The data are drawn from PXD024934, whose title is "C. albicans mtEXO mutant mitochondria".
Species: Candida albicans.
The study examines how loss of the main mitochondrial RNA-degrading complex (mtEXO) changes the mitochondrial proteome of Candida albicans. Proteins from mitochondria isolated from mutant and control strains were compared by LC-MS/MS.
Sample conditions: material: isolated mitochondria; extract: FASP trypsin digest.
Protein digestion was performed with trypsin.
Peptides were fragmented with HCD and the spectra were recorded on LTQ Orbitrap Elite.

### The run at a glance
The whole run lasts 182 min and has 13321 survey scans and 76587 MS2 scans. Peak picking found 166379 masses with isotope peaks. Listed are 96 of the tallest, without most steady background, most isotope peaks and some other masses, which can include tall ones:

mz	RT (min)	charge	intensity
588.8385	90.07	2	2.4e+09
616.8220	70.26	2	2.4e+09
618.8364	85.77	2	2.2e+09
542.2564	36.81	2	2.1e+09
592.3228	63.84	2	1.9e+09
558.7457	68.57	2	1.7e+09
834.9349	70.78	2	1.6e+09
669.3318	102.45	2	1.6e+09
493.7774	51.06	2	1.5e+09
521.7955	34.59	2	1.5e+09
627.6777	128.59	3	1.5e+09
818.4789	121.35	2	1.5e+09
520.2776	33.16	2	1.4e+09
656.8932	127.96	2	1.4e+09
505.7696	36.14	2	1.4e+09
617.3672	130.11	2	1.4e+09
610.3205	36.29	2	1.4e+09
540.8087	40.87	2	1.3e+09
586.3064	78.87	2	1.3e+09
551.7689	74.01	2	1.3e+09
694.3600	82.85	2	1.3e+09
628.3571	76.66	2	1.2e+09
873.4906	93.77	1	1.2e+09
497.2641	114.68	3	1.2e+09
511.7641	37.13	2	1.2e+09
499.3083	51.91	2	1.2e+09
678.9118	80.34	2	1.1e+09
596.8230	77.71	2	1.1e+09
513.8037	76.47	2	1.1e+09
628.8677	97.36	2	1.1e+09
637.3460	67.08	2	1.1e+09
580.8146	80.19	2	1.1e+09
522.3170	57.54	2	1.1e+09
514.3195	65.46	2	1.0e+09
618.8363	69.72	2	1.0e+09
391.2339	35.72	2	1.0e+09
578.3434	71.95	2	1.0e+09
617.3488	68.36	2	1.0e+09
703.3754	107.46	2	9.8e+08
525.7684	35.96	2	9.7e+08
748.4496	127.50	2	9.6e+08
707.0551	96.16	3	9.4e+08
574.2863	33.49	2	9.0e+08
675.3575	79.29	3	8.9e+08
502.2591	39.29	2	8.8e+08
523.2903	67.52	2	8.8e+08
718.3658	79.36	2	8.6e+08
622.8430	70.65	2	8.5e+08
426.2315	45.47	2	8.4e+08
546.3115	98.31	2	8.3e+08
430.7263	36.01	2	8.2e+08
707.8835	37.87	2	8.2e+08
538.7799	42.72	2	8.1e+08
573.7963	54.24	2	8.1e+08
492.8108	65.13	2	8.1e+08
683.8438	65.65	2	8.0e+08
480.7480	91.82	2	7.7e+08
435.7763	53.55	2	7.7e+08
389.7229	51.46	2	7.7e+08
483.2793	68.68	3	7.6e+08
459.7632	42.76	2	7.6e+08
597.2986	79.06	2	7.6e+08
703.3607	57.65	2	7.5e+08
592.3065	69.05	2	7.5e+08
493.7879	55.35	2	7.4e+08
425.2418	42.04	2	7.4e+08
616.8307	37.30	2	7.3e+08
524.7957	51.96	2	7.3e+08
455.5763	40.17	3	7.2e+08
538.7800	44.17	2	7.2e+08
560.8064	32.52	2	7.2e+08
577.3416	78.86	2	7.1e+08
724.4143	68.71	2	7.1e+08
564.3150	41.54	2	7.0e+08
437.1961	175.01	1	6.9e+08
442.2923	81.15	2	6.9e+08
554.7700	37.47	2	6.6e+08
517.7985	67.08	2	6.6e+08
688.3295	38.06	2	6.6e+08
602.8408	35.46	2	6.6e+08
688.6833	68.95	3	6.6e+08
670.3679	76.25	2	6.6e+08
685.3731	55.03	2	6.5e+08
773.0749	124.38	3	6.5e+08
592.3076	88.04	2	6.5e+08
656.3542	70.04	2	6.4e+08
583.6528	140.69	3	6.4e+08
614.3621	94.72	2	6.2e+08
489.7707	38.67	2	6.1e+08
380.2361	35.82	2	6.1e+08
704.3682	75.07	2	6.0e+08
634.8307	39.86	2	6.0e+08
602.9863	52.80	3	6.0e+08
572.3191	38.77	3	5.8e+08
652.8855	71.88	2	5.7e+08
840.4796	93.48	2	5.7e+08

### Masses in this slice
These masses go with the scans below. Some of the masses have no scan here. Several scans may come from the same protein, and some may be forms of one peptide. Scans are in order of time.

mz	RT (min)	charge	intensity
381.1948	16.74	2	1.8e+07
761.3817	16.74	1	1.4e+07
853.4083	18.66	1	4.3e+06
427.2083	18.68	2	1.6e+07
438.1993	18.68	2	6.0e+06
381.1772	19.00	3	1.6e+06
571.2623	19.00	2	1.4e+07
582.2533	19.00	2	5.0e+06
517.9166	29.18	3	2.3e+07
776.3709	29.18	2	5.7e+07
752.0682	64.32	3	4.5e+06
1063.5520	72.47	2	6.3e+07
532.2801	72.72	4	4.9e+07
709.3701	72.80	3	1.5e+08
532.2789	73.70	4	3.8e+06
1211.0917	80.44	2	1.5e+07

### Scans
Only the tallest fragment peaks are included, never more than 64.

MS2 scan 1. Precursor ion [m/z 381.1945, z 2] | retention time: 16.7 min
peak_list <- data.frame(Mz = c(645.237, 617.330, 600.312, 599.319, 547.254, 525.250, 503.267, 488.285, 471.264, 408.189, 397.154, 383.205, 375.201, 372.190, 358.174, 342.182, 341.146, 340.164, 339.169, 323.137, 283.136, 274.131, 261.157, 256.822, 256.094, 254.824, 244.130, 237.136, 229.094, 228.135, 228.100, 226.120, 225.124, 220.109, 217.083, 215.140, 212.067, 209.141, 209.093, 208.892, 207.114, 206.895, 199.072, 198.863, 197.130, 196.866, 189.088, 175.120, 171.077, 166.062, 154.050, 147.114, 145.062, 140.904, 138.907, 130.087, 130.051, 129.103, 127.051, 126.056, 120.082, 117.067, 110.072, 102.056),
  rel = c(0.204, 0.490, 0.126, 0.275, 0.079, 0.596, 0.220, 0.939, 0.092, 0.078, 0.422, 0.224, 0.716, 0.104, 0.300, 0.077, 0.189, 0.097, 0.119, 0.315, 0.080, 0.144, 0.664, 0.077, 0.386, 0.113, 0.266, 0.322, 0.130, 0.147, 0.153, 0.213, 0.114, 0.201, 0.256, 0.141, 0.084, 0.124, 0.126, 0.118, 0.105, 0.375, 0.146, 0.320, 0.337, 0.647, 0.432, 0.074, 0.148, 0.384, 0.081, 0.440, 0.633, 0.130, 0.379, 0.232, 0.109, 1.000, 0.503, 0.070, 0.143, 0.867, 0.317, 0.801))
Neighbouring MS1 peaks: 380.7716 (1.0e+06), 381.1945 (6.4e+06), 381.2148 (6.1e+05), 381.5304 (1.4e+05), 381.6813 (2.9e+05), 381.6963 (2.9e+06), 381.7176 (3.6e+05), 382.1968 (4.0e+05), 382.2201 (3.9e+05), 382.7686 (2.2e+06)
Peaks accounted for: 147.114 [y1], 261.157 [y2], 375.201 [y3], 488.285 [y4], 617.330 [y5], 145.062 [b2], 129.103 [y1-H2O], 130.087 [y1-NH3], 244.130 [y2-NH3], 358.174 [y3-NH3], 471.264 [y4-NH3], 599.319 [y5-H2O], 127.051 [b2-H2O], 256.094 [b3-H2O], 117.067 [a2], 372.190 [p-H2O++], 102.056 [immonium E]
Assignment: GSELNNK [high, 99%]
Source protein: 37 kDa cell surface protein (CSP37, P53707)

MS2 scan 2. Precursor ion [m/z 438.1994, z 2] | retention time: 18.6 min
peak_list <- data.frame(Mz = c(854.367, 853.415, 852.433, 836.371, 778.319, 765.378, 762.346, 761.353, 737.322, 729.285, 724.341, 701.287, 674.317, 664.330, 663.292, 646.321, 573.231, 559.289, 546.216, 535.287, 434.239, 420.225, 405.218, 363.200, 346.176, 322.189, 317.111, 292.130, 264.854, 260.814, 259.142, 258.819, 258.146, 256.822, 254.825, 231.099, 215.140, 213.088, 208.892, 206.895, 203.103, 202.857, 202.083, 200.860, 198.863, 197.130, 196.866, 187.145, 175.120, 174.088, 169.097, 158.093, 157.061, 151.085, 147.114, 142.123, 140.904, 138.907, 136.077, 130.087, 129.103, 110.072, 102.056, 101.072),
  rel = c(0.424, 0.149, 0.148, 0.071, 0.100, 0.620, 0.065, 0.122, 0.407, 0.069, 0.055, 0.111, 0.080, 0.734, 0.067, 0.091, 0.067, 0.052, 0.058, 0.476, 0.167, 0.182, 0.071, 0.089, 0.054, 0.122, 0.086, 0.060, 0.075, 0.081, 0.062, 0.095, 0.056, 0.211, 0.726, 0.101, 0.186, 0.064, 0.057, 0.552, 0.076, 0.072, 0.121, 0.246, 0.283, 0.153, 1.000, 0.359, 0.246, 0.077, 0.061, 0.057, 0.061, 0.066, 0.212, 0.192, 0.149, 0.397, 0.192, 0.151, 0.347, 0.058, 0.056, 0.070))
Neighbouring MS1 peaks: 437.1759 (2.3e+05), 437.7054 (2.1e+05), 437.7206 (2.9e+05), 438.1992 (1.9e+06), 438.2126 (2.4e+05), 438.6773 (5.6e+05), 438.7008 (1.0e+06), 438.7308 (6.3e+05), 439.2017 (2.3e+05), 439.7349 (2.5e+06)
Peaks accounted for: -
Assignment: no confident match

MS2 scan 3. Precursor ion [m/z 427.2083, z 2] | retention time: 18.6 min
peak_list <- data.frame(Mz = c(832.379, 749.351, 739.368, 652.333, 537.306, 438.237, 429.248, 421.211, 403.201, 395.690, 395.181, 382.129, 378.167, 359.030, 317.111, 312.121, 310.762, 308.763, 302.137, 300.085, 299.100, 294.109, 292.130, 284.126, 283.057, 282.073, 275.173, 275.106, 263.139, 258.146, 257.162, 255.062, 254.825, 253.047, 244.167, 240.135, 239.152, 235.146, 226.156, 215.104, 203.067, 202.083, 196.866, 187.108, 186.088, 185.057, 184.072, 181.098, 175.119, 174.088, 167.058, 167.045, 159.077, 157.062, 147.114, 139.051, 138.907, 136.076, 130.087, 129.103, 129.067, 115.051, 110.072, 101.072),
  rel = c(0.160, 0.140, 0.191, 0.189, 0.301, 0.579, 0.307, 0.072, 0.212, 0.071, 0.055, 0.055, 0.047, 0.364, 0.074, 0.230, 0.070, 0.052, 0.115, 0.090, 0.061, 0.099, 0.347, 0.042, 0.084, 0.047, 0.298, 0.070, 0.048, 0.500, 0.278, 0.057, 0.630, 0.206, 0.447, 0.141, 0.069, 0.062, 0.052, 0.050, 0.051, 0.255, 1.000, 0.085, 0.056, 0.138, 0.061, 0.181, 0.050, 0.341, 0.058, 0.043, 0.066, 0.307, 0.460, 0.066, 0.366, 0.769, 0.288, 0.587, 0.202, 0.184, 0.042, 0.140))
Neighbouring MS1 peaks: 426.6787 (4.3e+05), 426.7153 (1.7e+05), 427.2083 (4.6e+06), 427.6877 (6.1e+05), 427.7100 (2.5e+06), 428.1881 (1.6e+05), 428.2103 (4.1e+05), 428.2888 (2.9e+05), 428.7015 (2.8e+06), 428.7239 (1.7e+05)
Peaks accounted for: 147.114 [y1], 275.173 [y2], 438.237 [y3], 537.306 [y4], 652.333 [y5], 739.368 [y6], 202.083 [b2], 317.111 [b3], 129.103 [y1-H2O], 130.087 [y1-NH3], 257.162 [y2-H2O], 258.146 [y2-NH3], 421.211 [y3-NH3], 184.072 [b2-H2O], 185.057 [b2-NH3], 299.100 [b3-H2O], 300.085 [b3-NH3], 174.088 [a2], 284.126 [internal SDV-H2O], 302.137 [internal SDV], 378.167 [internal DVY], 101.072 [immonium Q], 136.076 [immonium Y]
Assignment: NSDVYQK [high, 99%]
Source protein: 37 kDa cell surface protein (CSP37, P53707)

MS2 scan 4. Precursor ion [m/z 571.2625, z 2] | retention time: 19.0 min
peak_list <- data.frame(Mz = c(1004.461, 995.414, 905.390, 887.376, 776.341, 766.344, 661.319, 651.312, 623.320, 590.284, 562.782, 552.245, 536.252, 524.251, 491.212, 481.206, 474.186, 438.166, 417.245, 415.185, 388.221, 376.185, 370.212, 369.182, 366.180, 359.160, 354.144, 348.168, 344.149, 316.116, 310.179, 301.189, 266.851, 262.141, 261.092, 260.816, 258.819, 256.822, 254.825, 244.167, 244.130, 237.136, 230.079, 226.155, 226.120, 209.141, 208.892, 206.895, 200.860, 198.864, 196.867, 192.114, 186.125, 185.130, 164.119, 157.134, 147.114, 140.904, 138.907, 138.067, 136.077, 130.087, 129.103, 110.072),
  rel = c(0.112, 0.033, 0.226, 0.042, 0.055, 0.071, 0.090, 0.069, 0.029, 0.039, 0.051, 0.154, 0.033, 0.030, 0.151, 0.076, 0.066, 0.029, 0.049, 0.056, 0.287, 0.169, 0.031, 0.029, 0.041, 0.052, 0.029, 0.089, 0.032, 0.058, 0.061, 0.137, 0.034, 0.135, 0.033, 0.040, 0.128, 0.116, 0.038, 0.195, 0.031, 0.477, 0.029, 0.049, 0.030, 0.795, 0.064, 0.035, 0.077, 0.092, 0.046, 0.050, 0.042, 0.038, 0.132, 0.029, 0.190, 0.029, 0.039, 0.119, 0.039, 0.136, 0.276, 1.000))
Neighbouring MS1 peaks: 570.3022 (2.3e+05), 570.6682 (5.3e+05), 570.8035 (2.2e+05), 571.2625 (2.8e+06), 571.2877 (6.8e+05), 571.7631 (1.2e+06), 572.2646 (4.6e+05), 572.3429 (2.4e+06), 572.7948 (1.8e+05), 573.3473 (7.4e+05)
Peaks accounted for: 147.114 [y1], 262.141 [y2], 376.185 [y3], 491.212 [y4], 590.284 [y5], 661.319 [y6], 776.341 [y7], 905.390 [y8], 1004.461 [y9], 237.136 [b2], 366.180 [b3], 481.206 [b4], 552.245 [b5], 651.312 [b6], 766.344 [b7], 995.414 [b9], 129.103 [y1-H2O], 130.087 [y1-NH3], 244.130 [y2-H2O], 359.160 [y3-NH3], 474.186 [y4-NH3], 887.376 [y8-H2O], 348.168 [b3-H2O], 209.141 [a2], 524.251 [a5], 623.320 [a6], 230.079 [internal DN], 316.116 [internal EDA], 344.149 [internal VED], 415.185 [internal VEDA], 110.072 [immonium H]
Assignment: HVEDAVDNDK [high, 99%]
Source protein: 37 kDa cell surface protein (CSP37, P53707)

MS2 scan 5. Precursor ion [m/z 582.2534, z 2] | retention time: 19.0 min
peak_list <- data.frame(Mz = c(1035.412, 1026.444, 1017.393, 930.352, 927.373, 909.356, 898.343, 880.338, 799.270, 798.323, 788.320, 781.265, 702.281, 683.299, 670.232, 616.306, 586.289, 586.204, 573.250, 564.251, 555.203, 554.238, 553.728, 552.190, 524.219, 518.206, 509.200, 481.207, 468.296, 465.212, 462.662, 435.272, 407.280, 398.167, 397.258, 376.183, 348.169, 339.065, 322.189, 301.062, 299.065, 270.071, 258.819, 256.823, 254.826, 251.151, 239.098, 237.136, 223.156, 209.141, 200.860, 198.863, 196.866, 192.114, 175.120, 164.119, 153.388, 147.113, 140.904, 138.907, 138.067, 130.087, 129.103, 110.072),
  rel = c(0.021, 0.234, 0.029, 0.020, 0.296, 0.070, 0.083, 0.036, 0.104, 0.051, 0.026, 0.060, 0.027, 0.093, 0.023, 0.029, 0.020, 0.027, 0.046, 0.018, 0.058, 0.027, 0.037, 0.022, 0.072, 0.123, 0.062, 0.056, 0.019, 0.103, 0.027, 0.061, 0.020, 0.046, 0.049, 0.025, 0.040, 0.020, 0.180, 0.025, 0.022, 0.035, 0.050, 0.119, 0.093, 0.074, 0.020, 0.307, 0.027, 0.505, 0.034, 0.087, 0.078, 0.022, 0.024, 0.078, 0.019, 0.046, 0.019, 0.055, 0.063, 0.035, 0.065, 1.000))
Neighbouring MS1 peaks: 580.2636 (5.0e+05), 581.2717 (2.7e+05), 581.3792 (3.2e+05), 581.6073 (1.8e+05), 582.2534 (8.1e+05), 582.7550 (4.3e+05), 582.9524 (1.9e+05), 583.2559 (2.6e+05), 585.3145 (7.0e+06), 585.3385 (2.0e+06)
Relative to scan 4, this peptide measures about 21.98 Da heavier. Shared peaks include scan 4's b2, b4, y1 and y3. Shifted by that mass: that scan's b7 to 788.320, b9 to 1017.393, y6 to 683.299, y7 to 798.323, y8 to 927.373.
Peaks accounted for: 147.113 [y1], 376.183 [y3], 683.299 [y6], 798.323 [y7], 927.373 [y8], 1026.444 [y9], 237.136 [b2], 481.207 [b4], 788.320 [b7], 1017.393 [b9], 509.200 [b9++], 129.103 [y1-H2O], 130.087 [y1-NH3], 909.356 [y8-H2O], 348.169 [b3-H2O], 209.141 [a2], 573.250 [p-H2O++], 110.072 [immonium H]
Assignment: HVEDAVDNDK + a sodium ion in place of a proton (+21.982 Da) (site open) [fairly high, 90%]
Source protein: 37 kDa cell surface protein (CSP37, P53707)

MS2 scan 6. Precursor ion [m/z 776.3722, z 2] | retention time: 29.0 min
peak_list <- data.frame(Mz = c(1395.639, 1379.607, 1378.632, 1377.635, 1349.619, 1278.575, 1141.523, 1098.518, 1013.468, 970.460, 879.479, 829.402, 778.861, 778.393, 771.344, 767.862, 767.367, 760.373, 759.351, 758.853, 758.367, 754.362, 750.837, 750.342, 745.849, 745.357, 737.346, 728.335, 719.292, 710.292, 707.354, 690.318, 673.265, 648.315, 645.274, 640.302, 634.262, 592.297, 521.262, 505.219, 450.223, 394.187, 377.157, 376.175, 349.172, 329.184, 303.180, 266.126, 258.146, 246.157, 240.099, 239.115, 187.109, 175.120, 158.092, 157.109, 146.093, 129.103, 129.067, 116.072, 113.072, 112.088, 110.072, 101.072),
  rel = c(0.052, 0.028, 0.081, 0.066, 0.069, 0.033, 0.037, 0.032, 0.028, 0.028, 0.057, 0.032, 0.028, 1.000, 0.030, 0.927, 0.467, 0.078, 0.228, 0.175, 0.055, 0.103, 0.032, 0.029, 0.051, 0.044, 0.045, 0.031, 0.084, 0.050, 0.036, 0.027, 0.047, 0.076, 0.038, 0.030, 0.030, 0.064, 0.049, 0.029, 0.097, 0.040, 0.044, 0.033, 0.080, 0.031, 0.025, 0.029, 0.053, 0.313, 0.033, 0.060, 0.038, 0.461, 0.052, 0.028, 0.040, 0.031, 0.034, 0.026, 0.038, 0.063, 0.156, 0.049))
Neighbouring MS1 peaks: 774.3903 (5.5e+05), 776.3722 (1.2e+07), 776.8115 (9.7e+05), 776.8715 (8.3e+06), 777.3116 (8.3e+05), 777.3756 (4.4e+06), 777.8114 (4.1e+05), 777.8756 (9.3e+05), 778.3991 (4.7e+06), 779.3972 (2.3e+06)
Peaks accounted for: 175.120 [y1], 303.180 [y2], 879.479 [y7], 648.315 [y10++], 394.187 [b3], 673.265 [b5], 1377.635 [b11], 157.109 [y1-H2O], 158.092 [y1-NH3], 1013.468 [y8-NH3], 1141.523 [y9-NH3], 1278.575 [y10-NH3], 239.115 [b2-H2O], 240.099 [b2-NH3], 376.175 [b3-H2O], 377.157 [b3-NH3], 505.219 [b4-NH3], 101.072 [a1], 645.274 [a5], 767.367 [p-H2O++], 767.862 [p-NH3++], 266.126 [internal QH], 110.072 [immonium H], 112.088 [immonium R-NH3], 1378.632 [b11 isotope]
Assignment: QQHQELAYQTQR and a sodium ion in place of a proton (+21.982 Da), position not fixed by the fragments [low, 40%]
Source protein: 37 kDa cell surface protein (CSP37, P53707), if the peptide is right

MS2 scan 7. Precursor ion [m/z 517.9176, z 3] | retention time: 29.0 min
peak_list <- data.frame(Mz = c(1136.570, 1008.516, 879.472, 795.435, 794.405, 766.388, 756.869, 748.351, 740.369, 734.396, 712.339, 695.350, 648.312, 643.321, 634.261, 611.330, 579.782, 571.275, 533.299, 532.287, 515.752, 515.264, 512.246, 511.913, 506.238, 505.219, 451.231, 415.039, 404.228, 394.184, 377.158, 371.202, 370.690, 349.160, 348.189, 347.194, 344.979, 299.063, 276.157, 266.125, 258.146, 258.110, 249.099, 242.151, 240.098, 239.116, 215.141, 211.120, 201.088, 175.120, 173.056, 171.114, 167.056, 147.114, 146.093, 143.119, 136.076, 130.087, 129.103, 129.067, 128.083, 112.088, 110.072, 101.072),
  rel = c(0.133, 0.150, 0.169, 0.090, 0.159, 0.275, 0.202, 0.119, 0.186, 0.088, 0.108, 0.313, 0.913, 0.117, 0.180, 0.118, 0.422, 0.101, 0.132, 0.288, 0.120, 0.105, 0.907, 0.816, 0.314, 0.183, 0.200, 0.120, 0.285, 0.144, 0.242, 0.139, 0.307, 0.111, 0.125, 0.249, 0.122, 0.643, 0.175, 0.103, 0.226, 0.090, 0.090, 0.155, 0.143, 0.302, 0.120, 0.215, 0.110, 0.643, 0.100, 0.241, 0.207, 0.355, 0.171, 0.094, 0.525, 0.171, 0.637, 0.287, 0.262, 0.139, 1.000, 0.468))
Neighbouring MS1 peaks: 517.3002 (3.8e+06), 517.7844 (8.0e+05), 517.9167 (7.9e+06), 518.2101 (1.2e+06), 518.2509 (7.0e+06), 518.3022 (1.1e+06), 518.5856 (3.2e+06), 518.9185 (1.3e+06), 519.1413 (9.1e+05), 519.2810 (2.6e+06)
Peaks accounted for: 175.120 [y1], 404.228 [y3], 532.287 [y4], 695.350 [y5], 766.388 [y6], 879.472 [y7], 515.752 [y8++], 579.782 [y9++], 648.312 [y10++], 712.339 [y11++], 394.184 [b3], 515.264 [y4-NH3], 239.116 [b2-H2O], 240.098 [b2-NH3], 377.158 [b3-NH3], 505.219 [b4-NH3], 101.072 [a1], 511.913 [p-H2O+++], 512.246 [p-NH3+++], 266.125 [internal QH], 110.072 [immonium H], 112.088 [immonium R-NH3], 136.076 [immonium Y]
Assignment: QQHQELAYQTQR, carrying a sodium ion in place of a proton (+21.982 Da) at an undetermined site [fairly high, 90%]
Source protein: 37 kDa cell surface protein (CSP37, P53707)

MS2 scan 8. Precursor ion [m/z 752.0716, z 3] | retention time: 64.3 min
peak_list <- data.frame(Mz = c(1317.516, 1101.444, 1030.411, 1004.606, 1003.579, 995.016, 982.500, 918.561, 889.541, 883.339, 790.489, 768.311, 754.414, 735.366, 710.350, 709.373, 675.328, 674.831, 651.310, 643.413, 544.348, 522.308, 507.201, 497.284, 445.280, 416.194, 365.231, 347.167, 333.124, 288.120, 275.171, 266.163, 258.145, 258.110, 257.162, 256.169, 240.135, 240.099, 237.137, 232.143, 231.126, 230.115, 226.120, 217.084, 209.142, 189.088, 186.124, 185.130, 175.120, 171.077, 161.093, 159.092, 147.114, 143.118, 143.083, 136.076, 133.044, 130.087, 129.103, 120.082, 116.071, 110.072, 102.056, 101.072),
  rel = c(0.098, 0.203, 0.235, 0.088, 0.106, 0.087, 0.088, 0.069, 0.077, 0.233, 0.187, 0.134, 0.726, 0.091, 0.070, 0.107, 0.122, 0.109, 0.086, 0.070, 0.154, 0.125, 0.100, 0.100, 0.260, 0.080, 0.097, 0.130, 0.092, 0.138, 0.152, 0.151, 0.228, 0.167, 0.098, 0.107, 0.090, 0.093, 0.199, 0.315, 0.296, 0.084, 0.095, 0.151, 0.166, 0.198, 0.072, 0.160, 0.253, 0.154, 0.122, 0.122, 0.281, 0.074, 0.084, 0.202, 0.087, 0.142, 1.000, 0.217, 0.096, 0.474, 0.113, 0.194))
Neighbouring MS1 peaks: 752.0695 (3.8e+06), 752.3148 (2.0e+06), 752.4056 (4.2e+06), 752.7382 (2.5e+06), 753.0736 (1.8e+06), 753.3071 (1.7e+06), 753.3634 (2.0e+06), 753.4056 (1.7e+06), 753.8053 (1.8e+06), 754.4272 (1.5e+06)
Peaks accounted for: 147.114 [y1], 275.171 [y2], 445.280 [y4], 544.348 [y5], 643.413 [y6], 790.489 [y7], 889.541 [y8], 1003.579 [y9], 995.016 [y18++], 709.373 [y19+++], 266.163 [b2], 365.231 [b3], 129.103 [y1-H2O], 130.087 [y1-NH3], 257.162 [y2-H2O], 258.145 [y2-NH3], 256.169 [internal VVG], 101.072 [immonium Q], 102.056 [immonium E], 110.072 [immonium H], 120.082 [immonium F]
Assignment: KHVEDAVDNDKNVFVVGIQK [high, 99%]
Source protein: 37 kDa cell surface protein (CSP37, P53707)

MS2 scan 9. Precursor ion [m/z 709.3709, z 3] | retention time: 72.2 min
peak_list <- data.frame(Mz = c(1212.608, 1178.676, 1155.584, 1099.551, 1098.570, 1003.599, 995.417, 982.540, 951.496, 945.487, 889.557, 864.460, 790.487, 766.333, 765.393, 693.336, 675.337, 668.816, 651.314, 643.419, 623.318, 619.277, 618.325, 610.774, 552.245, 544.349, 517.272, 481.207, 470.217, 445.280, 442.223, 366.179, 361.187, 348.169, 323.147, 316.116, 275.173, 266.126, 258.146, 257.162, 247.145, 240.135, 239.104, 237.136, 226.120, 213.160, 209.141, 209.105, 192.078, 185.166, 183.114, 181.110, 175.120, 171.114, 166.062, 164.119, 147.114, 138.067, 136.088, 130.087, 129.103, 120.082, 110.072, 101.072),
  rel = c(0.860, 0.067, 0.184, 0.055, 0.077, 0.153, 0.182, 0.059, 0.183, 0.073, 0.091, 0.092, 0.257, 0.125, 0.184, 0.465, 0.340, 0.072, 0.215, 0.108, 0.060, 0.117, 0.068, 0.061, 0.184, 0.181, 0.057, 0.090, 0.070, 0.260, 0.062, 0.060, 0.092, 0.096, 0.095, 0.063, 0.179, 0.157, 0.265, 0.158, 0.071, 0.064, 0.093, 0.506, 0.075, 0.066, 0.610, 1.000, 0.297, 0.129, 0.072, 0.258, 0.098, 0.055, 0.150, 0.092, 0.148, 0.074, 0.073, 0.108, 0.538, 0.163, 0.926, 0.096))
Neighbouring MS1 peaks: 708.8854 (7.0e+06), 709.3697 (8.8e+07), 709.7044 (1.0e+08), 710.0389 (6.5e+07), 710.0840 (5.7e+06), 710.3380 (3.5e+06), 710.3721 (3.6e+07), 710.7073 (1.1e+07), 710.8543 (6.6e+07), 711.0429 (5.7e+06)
Compared with scan 8, the neutral mass is about 128.10 Da lighter. The peaks in common include that scan's y1, y2, y4, y5, y6, y7, y8 and y9. Moved by the same mass: that scan's b3 to 237.136 (b2 here).
Peaks accounted for: 147.114 [y1], 275.173 [y2], 445.280 [y4], 544.349 [y5], 643.419 [y6], 790.487 [y7], 889.557 [y8], 1003.599 [y9], 945.487 [y17++], 237.136 [b2], 366.179 [b3], 481.207 [b4], 552.245 [b5], 651.314 [b6], 995.417 [b9], 619.277 [b11++], 668.816 [b12++], 129.103 [y1-H2O], 130.087 [y1-NH3], 257.162 [y2-H2O], 258.146 [y2-NH3], 348.169 [b3-H2O], 209.141 [a2], 623.318 [a6], 171.114 [internal AV], 247.145 [internal VF], 316.116 [internal EDA], 361.187 [internal NVF], 101.072 [immonium Q], 110.072 [immonium H], 120.082 [immonium F]
Assignment: HVEDAVDNDKNVFVVGIQK [high, 99%]
Source protein: 37 kDa cell surface protein (CSP37, P53707)

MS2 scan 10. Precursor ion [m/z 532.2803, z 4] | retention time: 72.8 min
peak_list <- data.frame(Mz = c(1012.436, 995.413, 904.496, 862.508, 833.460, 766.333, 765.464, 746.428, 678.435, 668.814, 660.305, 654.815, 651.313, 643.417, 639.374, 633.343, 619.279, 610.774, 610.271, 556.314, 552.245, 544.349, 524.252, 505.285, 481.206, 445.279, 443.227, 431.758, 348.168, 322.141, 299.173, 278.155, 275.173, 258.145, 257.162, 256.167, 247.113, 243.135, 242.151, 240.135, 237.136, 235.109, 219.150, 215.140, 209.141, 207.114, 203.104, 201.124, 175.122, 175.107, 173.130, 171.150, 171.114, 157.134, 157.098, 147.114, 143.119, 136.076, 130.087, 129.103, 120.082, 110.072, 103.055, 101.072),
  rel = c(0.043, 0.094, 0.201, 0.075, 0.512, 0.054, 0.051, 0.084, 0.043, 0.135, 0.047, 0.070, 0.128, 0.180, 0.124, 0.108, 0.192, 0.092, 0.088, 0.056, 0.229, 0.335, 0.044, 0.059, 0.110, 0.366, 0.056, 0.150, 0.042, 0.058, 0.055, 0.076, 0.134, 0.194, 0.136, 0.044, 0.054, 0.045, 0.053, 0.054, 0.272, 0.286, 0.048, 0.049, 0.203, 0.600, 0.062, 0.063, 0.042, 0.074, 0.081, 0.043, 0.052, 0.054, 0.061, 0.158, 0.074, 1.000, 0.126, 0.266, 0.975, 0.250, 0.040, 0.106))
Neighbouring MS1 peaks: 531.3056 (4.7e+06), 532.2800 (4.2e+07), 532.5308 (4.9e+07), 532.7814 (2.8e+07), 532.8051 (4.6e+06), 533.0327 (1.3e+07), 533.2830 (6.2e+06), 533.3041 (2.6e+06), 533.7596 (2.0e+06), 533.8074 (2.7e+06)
The same neutral mass as scan 9, in a different charge state. The peaks in common include scan 9's b9, b11++, b12++, y1, y2, y4, y5 and y6.
Peaks accounted for: 147.114 [y1], 275.173 [y2], 445.279 [y4], 544.349 [y5], 643.417 [y6], 237.136 [b2], 481.206 [b4], 552.245 [b5], 651.313 [b6], 995.413 [b9], 619.279 [b11++], 668.814 [b12++], 129.103 [y1-H2O], 130.087 [y1-NH3], 257.162 [y2-H2O], 258.145 [y2-NH3], 348.168 [b3-H2O], 610.271 [b11-H2O++], 660.305 [b12-NH3++], 209.141 [a2], 524.252 [a5], 143.119 [internal AV-CO], 157.098 [internal VG], 171.114 [internal AV], 242.151 [internal IQ], 256.167 [internal VVG], 299.173 [internal GIQ], 101.072 [immonium Q], 110.072 [immonium H], 120.082 [immonium F], 610.774 [b11-H2O++ isotope]
Assignment: HVEDAVDNDKNVFVVGIQK [high, 99%]
Source protein: 37 kDa cell surface protein (CSP37, P53707)

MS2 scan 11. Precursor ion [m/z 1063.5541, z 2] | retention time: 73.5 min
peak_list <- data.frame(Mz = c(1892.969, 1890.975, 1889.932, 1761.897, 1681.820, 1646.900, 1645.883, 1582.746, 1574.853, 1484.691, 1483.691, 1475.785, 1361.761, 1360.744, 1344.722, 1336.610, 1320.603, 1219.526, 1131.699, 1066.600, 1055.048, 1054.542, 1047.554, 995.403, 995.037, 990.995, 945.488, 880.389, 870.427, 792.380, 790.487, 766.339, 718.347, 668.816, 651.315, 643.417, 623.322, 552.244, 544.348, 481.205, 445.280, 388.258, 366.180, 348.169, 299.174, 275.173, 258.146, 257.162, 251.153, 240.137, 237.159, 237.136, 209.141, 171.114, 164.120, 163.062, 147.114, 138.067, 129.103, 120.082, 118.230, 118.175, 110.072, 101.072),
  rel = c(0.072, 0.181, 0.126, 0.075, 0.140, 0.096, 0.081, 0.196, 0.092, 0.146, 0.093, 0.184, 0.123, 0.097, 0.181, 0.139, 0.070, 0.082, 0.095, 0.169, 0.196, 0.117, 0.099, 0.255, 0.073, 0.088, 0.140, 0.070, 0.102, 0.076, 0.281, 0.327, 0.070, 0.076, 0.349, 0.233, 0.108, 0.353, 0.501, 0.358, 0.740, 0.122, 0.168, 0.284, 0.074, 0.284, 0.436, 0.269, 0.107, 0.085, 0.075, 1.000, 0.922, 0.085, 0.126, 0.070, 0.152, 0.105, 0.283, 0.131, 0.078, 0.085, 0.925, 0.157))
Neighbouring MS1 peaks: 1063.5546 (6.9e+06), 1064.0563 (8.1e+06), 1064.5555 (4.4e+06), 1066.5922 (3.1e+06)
Same neutral mass as scan 10, at another charge. The peaks in common include that scan's b6, b9, b12++, y1, y2, y4, y5 and y6.
Peaks accounted for: 147.114 [y1], 275.173 [y2], 388.258 [y3], 445.280 [y4], 544.348 [y5], 643.417 [y6], 790.487 [y7], 1131.699 [y10], 1360.744 [y12], 1475.785 [y13], 1574.853 [y14], 1645.883 [y15], 945.488 [y17++], 995.037 [y18++], 237.136 [b2], 366.180 [b3], 481.205 [b4], 552.244 [b5], 651.315 [b6], 766.339 [b7], 880.389 [b8], 995.403 [b9], 1336.610 [b12], 668.816 [b12++], 1483.691 [b13], 1582.746 [b14], 1681.820 [b15], 129.103 [y1-H2O], 257.162 [y2-H2O], 258.146 [y2-NH3], 348.169 [b3-H2O], 1219.526 [b11-H2O], 209.141 [a2], 623.322 [a6], 1054.542 [p-H2O++], 1055.048 [p-NH3++], 171.114 [internal AV], 299.174 [internal GIQ], 101.072 [immonium Q], 110.072 [immonium H], 120.082 [immonium F], 1484.691 [b13 isotope], 1646.900 [y15 isotope]
Assignment: HVEDAVDNDKNVFVVGIQK [high, 99%]
Source protein: 37 kDa cell surface protein (CSP37, P53707)

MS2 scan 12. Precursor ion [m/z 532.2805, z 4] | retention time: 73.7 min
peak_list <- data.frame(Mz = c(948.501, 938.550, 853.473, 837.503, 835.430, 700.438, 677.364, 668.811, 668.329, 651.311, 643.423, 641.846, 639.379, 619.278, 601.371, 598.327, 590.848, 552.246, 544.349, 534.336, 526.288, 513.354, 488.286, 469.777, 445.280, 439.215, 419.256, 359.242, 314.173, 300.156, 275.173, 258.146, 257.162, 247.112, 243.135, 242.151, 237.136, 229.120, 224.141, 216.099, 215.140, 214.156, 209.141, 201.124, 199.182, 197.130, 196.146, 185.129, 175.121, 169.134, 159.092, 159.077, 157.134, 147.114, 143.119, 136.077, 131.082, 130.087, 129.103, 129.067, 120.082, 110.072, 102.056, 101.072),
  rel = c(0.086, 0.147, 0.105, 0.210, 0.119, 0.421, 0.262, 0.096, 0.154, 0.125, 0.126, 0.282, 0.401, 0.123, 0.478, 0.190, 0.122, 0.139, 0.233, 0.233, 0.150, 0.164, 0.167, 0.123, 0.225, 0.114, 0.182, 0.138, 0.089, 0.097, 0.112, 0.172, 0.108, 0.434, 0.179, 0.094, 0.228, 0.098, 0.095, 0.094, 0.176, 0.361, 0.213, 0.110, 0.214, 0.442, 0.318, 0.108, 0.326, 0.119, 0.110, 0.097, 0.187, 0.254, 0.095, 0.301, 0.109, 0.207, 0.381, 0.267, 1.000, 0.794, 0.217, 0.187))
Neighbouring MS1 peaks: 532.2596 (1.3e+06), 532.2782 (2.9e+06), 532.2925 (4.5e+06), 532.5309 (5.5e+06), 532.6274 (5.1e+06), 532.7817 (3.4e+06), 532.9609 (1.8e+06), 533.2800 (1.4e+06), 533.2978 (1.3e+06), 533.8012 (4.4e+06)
Same neutral mass as scan 11, in a different charge state and at about the same time. Shared peaks include that scan's b5, b6, b12++, y1, y2, y4, y5 and y6.
Peaks accounted for: 147.114 [y1], 275.173 [y2], 445.280 [y4], 544.349 [y5], 643.423 [y6], 237.136 [b2], 552.246 [b5], 651.311 [b6], 619.278 [b11++], 668.811 [b12++], 129.103 [y1-H2O], 130.087 [y1-NH3], 257.162 [y2-H2O], 258.146 [y2-NH3], 209.141 [a2], 101.072 [immonium Q], 102.056 [immonium E], 110.072 [immonium H], 120.082 [immonium F]
Assignment: HVEDAVDNDKNVFVVGIQK [high, 99%]
Source protein: 37 kDa cell surface protein (CSP37, P53707)
Probably mixed in: QIASGAETHVIEALR [z=3] - 175.121 [y1], 242.151 [b2], 359.242 [y3], 488.286 [y4], 601.371 [y5], 700.438 [y6], 837.503 [y7], 938.550 [y8]

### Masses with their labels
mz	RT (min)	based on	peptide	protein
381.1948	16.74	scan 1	GSELNNK	CSP37
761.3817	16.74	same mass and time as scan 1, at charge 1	GSELNNK	CSP37
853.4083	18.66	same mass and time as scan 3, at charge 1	NSDVYQK	CSP37
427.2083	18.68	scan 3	NSDVYQK	CSP37
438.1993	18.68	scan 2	unknown	-
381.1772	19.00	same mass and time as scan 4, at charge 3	HVEDAVDNDK	CSP37
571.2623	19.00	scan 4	HVEDAVDNDK	CSP37
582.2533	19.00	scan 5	HVEDAVDNDK with a sodium ion in place of a proton (+21.982 Da) (unlocalised)	CSP37
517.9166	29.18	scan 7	QQHQELAYQTQR plus a sodium ion in place of a proton (+21.982 Da), site not determined	CSP37
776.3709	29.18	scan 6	QQHQELAYQTQR and a sodium ion in place of a proton (+21.982 Da), position not fixed by the fragments (only a guess)	CSP37, if the peptide is right
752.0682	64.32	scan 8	KHVEDAVDNDKNVFVVGIQK	CSP37
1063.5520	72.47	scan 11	HVEDAVDNDKNVFVVGIQK	CSP37
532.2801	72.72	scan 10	HVEDAVDNDKNVFVVGIQK	CSP37
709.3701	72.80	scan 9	HVEDAVDNDKNVFVVGIQK	CSP37
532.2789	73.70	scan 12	HVEDAVDNDKNVFVVGIQK	CSP37
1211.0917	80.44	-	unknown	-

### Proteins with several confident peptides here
- Scans 1, 3, 4, 5, 7, 8, 9, 10, 11 and 12: 6 peptides of 37 kDa cell surface protein (CSP37, P53707). These scans cover residues 31-42, 47-53, 78-84 and 94-113 of its 321 residues. Scan 6 may belong here too.